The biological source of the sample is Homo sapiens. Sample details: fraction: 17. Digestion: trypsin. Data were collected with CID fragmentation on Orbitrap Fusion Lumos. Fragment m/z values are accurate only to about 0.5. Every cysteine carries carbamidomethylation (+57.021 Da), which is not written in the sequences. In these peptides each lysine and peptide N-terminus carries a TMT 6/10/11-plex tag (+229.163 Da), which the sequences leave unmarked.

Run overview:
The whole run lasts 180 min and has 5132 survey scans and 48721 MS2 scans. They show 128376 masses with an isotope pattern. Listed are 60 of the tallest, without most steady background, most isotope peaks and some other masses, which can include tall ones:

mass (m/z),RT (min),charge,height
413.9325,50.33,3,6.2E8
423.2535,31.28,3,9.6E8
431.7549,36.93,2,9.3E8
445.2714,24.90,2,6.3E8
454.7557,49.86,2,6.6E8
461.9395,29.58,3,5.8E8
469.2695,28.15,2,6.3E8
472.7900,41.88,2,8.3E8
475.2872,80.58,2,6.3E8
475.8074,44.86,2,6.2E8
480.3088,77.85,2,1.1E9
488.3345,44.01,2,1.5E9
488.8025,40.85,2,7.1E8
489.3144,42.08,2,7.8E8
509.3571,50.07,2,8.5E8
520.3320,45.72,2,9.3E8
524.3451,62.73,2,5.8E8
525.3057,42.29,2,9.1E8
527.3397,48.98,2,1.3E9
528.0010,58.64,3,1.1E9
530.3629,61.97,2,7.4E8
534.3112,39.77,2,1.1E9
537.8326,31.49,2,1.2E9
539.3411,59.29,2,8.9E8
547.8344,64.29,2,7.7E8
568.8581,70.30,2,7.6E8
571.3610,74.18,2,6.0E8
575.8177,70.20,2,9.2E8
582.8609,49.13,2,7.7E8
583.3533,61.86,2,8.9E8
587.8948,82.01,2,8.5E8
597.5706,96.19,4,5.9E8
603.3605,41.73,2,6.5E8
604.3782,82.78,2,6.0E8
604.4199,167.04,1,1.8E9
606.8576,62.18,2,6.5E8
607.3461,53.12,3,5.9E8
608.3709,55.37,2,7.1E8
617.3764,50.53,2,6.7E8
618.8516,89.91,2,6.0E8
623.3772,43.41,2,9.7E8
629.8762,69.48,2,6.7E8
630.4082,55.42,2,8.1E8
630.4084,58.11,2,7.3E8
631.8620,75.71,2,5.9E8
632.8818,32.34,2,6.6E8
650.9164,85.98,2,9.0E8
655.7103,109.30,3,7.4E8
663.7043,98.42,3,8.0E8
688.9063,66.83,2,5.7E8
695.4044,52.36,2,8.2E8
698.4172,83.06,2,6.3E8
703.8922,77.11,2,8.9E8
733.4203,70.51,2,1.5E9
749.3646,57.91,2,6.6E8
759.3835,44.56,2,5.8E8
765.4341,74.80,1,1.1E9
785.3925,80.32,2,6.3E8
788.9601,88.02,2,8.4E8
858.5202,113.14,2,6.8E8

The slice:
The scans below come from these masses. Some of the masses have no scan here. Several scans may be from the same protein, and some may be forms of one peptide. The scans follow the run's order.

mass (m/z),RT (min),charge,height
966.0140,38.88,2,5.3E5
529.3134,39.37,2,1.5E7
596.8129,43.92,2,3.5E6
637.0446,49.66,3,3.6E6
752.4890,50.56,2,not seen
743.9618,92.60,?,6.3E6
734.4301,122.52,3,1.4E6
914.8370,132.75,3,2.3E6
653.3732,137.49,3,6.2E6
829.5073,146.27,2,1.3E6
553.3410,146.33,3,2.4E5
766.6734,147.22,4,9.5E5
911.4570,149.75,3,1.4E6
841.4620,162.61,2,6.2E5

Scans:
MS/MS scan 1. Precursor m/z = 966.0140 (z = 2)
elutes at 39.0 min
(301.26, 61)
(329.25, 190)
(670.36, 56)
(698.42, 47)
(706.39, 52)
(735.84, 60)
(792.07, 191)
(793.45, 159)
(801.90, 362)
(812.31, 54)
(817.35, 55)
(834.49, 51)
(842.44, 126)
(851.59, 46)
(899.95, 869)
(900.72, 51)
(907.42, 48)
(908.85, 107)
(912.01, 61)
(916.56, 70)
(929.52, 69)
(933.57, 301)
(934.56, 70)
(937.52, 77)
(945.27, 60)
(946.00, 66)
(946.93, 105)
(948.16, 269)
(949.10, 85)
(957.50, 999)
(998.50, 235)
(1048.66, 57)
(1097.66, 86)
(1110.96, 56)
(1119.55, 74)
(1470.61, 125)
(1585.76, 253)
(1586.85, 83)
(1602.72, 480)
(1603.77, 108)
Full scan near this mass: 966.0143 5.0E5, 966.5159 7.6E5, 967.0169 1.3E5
Best match: VPSGQNADVQKTDN
Estimated confidence: firm
Also possible: n/a
From: N-alpha-acetyltransferase 50 (NAA50, Q9GZZ1)
Assigned peaks: 301.26 a1, 329.25 b1, 670.36 a5, 698.42 b5, 706.39 y4, 792.07 b11++, 801.90 y13++, 812.31 b6, 817.35 y5-NH3, 834.49 y5, 842.44 b12++, 899.95 b13++, 916.56 y6-NH3, 933.57 y6, 934.56 y6 isotope, 957.50 prec-H2O++, 998.50 b8, 1048.66 y7, 1097.66 b9, 1119.55 y8, 1585.76 y13-NH3, 1586.85 y13-NH3 isotope, 1602.72 y13, 1603.77 y13 isotope

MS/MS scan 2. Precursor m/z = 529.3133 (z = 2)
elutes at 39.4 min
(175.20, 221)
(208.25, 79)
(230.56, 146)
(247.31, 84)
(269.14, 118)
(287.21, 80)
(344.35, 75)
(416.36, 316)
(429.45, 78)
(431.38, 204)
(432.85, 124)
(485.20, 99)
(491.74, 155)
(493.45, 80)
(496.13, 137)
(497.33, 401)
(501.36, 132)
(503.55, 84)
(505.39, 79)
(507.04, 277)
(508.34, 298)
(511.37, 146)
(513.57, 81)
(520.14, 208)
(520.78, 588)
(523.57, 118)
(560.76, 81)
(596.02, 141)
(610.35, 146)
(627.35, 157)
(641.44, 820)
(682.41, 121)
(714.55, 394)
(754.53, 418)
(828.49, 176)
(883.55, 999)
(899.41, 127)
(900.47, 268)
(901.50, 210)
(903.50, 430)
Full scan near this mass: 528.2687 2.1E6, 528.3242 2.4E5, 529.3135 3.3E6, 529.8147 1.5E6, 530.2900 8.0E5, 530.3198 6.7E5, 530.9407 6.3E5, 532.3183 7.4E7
Best match: NSPLLER
Estimated confidence: fair
Also possible: n/a
From: Serine/threonine-protein kinase MARK2 (MARK2, Q7KZI7), if the peptide is right
Assigned peaks: 175.20 y1, 287.21 y2-NH3, 344.35 b1, 431.38 b2, 511.37 b3-NH3, 520.78 prec-H2O++, 627.35 y5, 641.44 b4, 714.55 y6, 754.53 b5, 883.55 b6

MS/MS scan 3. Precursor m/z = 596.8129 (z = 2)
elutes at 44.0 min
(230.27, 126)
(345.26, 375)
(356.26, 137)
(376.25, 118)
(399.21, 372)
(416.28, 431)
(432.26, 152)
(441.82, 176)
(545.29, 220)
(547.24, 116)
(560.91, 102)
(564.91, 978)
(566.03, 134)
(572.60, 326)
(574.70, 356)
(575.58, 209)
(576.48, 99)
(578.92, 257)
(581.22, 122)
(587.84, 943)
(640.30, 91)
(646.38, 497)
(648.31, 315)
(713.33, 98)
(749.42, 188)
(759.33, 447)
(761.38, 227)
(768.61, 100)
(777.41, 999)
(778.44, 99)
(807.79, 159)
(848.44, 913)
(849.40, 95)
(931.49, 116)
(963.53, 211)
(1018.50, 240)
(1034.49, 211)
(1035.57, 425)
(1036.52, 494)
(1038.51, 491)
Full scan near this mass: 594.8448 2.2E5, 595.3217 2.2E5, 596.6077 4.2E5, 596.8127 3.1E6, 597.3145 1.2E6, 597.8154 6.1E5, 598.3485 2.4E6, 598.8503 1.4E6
Best match: DSLTMPGSR
Estimated confidence: firm
Also possible: n/a
From: Serine/threonine-protein kinase MARK2 (MARK2, Q7KZI7)
Assigned peaks: 345.26 b1, 416.28 y4, 432.26 b2, 545.29 b3, 547.24 y5, 587.84 prec-H2O++, 646.38 b4, 648.31 y6, 749.42 a5, 761.38 y7, 777.41 b5, 778.44 b5 isotope, 848.44 y8, 849.40 y8 isotope, 931.49 b7, 1018.50 b8

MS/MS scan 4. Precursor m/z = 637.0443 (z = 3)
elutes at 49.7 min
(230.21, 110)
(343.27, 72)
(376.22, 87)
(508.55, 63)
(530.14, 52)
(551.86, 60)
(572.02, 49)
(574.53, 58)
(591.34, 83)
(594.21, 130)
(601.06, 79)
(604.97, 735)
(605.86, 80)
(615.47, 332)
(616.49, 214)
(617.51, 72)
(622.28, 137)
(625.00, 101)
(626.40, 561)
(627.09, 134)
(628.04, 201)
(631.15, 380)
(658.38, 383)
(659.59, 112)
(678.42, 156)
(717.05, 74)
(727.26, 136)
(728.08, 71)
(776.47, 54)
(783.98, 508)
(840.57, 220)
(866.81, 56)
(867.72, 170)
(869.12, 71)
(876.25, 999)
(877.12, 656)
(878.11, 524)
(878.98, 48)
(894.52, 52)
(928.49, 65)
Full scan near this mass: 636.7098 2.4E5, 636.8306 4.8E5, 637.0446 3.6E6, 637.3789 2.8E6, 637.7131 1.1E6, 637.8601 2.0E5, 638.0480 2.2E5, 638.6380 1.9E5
Best match: ILSDKSESNTK
Estimated confidence: firm
Also possible: n/a
From: Autophagy-related protein 2 homolog B (ATG2B, Q96BY7)
Assigned peaks: 343.27 b1, 376.22 y1, 508.55 b5++, 551.86 b6++, 591.34 y3, 626.40 y7++, 631.15 prec-H2O+++, 658.38 b4, 678.42 y4, 717.05 b9++, 727.26 y9++, 783.98 y10++, 894.52 y6

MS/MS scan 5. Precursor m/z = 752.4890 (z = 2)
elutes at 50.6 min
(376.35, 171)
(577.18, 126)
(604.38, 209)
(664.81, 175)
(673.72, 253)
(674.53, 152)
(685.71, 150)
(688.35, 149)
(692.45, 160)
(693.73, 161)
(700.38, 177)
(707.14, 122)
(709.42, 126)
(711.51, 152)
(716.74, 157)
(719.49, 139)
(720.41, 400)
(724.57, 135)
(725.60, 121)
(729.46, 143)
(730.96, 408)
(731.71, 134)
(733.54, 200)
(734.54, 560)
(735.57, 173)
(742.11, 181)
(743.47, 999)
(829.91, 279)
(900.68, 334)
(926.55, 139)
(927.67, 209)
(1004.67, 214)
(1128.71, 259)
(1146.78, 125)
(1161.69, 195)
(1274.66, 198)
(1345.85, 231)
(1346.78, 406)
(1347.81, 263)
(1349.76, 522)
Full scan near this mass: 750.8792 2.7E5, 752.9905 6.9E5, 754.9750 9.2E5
Best match: LKAEVEK
Estimated confidence: good
Also possible: n/a
From: Calcium load-activated calcium channel (TMCO1, Q9UM00) (or a close relative)
Assigned peaks: 376.35 y1, 604.38 y3, 700.38 b2, 733.54 y4, 900.68 b4, 1128.71 b6, 1161.69 y6

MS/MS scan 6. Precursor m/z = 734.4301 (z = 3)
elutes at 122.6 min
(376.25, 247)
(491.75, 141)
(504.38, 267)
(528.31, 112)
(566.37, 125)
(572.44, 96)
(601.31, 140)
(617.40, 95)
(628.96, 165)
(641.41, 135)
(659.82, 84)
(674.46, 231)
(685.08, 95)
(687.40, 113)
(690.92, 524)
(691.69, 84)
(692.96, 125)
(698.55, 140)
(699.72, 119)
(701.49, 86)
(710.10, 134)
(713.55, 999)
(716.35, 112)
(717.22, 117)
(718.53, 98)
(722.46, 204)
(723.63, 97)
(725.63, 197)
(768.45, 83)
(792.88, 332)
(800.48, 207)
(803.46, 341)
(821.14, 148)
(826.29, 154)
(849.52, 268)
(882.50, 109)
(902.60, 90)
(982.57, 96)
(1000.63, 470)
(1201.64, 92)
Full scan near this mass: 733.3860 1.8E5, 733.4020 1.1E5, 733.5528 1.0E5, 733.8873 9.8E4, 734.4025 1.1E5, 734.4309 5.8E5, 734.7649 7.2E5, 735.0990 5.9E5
Best match: SAADLISLPTTVEGLQK
Estimated confidence: firm
Also possible: n/a
From: EF-hand calcium-binding domain-containing protein 14 (EFCAB14, O75071)
Assigned peaks: 376.25 y1, 504.38 y2, 601.31 y9++, 617.40 y3, 641.41 b11-H2O++, 674.46 y4, 687.40 b5, 690.92 b12-H2O++, 701.49 y11++, 792.88 b14++, 800.48 b6, 803.46 y5, 849.52 b15++, 902.60 y6, 982.57 b8-H2O, 1000.63 b8, 1201.64 y9

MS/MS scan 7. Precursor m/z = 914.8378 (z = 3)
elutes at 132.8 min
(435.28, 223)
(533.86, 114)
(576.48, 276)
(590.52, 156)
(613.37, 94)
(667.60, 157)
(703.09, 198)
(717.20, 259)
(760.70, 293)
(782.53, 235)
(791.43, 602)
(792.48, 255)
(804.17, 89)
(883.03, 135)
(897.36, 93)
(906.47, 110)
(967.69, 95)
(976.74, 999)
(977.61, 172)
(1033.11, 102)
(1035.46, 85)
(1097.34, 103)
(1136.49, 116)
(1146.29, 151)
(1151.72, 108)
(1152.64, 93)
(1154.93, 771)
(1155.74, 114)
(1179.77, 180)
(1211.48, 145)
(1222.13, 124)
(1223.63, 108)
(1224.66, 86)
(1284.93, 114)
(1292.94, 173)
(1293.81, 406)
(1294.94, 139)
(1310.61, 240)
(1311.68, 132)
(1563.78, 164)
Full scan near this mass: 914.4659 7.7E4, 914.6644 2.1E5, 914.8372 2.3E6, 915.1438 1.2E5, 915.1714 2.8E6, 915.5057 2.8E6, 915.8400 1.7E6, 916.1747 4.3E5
Best match: AAQLRPISLPGVSSTEDLQDLFR
Estimated confidence: firm
Also possible: n/a
From: EF-hand calcium-binding domain-containing protein 14 (EFCAB14, O75071)
Assigned peaks: 435.28 y3, 533.86 b8++, 590.52 b9++, 613.37 b4, 667.60 b11++, 717.20 b12++, 760.70 b13++, 782.53 y14++, 791.43 y6, 792.48 y6 isotope, 804.17 b14++, 906.47 y7, 967.69 b17-H2O++, 976.74 b17++, 1033.11 b18++, 1035.46 y8, 1097.34 b19++, 1136.49 y9, 1151.72 a9, 1154.93 b20++, 1179.77 b9, 1211.48 b21++, 1222.13 y22++, 1223.63 y10, 1224.66 y10 isotope, 1284.93 b22++, 1310.61 y11, 1311.68 y11 isotope, 1563.78 y14

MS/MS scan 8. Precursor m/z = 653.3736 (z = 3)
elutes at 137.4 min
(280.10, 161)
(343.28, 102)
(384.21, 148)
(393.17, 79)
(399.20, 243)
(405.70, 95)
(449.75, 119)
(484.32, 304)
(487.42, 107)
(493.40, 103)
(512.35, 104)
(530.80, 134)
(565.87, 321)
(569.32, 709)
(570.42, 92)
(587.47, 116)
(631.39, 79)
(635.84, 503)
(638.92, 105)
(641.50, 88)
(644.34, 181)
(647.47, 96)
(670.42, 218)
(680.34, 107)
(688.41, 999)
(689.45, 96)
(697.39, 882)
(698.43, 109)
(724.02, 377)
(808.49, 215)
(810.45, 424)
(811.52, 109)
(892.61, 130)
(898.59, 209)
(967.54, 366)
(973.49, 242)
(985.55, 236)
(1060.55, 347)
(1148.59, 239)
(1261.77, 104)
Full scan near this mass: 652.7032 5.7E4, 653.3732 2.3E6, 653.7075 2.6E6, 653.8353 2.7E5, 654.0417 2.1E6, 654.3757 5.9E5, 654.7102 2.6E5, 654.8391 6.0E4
Best match: LPFTPLSYIQGLSHR
Estimated confidence: firm
Also possible: n/a
From: Calcium load-activated calcium channel (TMCO1, Q9UM00)
Assigned peaks: 343.28 b1, 393.17 b5++, 399.20 y3, 405.70 y7++, 449.75 b6++, 484.32 b7-H2O++, 487.42 y8++, 493.40 b7++, 512.35 y4, 530.80 y9++, 565.87 b8-H2O++, 569.32 y5, 570.42 y5 isotope, 587.47 y10++ or b3, 631.39 b9++, 635.84 y11++, 647.47 prec-H2O+++, 670.42 b4-H2O, 680.34 y6-NH3, 688.41 b4, 689.45 b4 isotope, 697.39 y6, 698.43 y6 isotope, 724.02 b11++, 808.49 y14++, 810.45 y7, 811.52 y7 isotope, 892.61 b14++, 898.59 b6, 967.54 b7-H2O, 973.49 y8, 985.55 b7, 1060.55 y9, 1148.59 b8, 1261.77 b9

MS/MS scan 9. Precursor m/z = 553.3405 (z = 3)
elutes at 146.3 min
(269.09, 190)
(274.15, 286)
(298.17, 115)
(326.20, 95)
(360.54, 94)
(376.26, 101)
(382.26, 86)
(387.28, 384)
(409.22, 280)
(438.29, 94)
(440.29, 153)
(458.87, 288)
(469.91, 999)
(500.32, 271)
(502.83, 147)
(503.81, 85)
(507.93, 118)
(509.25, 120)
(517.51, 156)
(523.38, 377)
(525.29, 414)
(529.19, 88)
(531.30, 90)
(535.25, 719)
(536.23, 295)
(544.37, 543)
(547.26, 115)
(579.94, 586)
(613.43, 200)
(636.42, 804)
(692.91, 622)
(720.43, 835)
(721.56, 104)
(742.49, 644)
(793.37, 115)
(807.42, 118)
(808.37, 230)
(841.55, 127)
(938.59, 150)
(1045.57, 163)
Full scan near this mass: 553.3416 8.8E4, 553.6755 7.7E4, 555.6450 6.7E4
Best match: VEVYPVELLLVR
Estimated confidence: firm
Also possible: n/a
From: Ubiquitin carboxyl-terminal hydrolase 11 (USP11, P51784)
Assigned peaks: 274.15 y2, 387.28 y3, 440.29 b2-H2O, 458.87 b6++, 469.91 y8++, 500.32 y4, 523.38 b7++, 579.94 b8++, 613.43 y5, 636.42 b9++, 692.91 b10++, 720.43 b4, 721.56 b4 isotope, 742.49 y6 or b11++, 841.55 y7, 938.59 y8, 1045.57 b7

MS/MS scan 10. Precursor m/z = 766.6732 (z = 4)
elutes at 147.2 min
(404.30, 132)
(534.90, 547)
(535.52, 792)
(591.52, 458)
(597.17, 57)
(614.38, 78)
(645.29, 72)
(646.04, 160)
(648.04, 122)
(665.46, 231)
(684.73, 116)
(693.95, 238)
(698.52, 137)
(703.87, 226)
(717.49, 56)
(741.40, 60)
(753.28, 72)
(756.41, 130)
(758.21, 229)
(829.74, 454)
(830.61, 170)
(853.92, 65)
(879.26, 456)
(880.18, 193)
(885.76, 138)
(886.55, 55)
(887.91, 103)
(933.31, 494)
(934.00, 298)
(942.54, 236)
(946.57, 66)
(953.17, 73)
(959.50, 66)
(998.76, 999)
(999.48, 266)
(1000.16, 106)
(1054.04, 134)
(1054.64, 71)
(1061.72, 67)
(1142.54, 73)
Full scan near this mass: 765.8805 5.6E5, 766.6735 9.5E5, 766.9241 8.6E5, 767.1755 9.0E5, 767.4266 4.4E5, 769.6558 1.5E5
Best match: GVEENSLDSFVFDTLIPKPITQR
Estimated confidence: firm
Also possible: n/a
From: Neuron navigator 3 (NAV3, Q8IVL0)
Assigned peaks: 404.30 y3, 534.90 y7++, 591.52 y8++, 614.38 y5, 648.04 y9++, 698.52 y10++, 703.87 b11++, 741.40 b5-NH3, 756.41 y11++, 758.21 b5, 829.74 y12++, 879.26 y13++, 885.76 b14++, 933.31 b15-H2O++, 998.76 b16++, 1054.04 y16++, 1142.54 b9-H2O

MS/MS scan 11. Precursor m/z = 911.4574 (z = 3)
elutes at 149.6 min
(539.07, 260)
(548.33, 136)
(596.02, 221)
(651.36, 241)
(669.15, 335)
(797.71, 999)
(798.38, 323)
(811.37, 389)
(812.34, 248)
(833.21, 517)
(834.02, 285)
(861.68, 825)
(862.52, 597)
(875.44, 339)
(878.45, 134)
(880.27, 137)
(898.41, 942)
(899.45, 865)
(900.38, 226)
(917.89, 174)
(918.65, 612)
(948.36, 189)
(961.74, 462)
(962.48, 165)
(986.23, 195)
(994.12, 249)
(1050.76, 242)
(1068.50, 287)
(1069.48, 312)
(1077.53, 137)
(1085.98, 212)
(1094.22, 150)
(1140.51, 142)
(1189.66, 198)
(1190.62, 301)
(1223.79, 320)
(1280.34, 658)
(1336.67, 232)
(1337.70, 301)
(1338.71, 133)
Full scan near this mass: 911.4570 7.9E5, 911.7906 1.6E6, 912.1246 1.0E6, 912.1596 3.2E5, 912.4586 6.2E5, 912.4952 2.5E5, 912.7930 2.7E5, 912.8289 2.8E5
Best match: VSEQFQQLFQEAGISCTDFIR
Estimated confidence: good
Also possible: n/a
From: Methionine--tRNA ligase, mitochondrial (MARS2, Q96GW9)
Assigned peaks: 651.36 y5, 797.71 b11++, 811.37 y6, 812.34 y6 isotope, 833.21 b12++, 861.68 b13++, 898.41 y7, 917.89 b14++, 961.74 b15++, 1068.50 y9, 1085.98 y18-NH3++ or y18-H2O++, 1140.51 b18-H2O++, 1189.66 b8, 1336.67 b9

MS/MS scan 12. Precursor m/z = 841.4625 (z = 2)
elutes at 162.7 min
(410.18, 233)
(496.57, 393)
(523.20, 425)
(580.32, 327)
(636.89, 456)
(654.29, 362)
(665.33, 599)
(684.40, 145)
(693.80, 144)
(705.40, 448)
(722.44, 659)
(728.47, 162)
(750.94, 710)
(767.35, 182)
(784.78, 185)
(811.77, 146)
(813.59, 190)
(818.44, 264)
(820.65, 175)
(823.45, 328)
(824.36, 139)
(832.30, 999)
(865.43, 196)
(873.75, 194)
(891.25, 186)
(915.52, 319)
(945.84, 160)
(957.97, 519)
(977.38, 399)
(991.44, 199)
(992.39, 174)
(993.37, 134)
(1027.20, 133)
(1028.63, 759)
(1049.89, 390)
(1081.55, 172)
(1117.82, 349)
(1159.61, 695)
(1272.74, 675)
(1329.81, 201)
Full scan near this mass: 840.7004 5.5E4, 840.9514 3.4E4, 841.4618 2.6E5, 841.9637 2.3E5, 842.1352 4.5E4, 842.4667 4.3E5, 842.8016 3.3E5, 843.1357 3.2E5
Best match: TFNLPLLMLGGGGY
Estimated confidence: good
Also possible: n/a
From: Histone deacetylase 2 (HDAC2, Q92769)
Assigned peaks: 410.18 y5, 523.20 y6, 654.29 y7, 705.40 b4, 767.35 y8, 832.30 prec-H2O++, 915.52 b6, 977.38 y10, 1028.63 b7, 1159.61 b8, 1272.74 b9, 1329.81 b10

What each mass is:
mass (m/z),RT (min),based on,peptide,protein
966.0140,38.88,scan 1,VPSGQNADVQKTDN,NAA50
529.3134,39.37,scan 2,NSPLLER (uncertain),"MARK2, if the peptide is right"
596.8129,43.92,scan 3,DSLTMPGSR,MARK2
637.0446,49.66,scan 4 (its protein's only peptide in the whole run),ILSDKSESNTK,ATG2B (rests on one peptide)
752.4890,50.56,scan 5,LKAEVEK,TMCO1 (or a close relative)
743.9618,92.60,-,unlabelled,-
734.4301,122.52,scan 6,SAADLISLPTTVEGLQK,EFCAB14
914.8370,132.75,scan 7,AAQLRPISLPGVSSTEDLQDLFR,EFCAB14
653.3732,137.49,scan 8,LPFTPLSYIQGLSHR,TMCO1
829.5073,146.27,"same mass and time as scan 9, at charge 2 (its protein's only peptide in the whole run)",VEVYPVELLLVR,USP11 (rests on one peptide)
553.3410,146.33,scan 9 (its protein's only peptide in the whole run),VEVYPVELLLVR,USP11 (rests on one peptide)
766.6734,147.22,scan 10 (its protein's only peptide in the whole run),GVEENSLDSFVFDTLIPKPITQR,NAV3 (rests on one peptide)
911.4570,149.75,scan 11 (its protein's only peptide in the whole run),VSEQFQQLFQEAGISCTDFIR,MARS2 (rests on one peptide)
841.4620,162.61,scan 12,TFNLPLLMLGGGGY,HDAC2

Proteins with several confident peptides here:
- Scans 5 and 8: 2 peptides of Calcium load-activated calcium channel (TMCO1, Q9UM00). These scans cover residues 90-96 and 168-182 of its 239 residues. 1 of the peptides could also come from a close relative.
- Scans 6 and 7: 2 peptides of EF-hand calcium-binding domain-containing protein 14 (EFCAB14, O75071). These scans cover residues 177-193 and 422-444 of its 495 residues.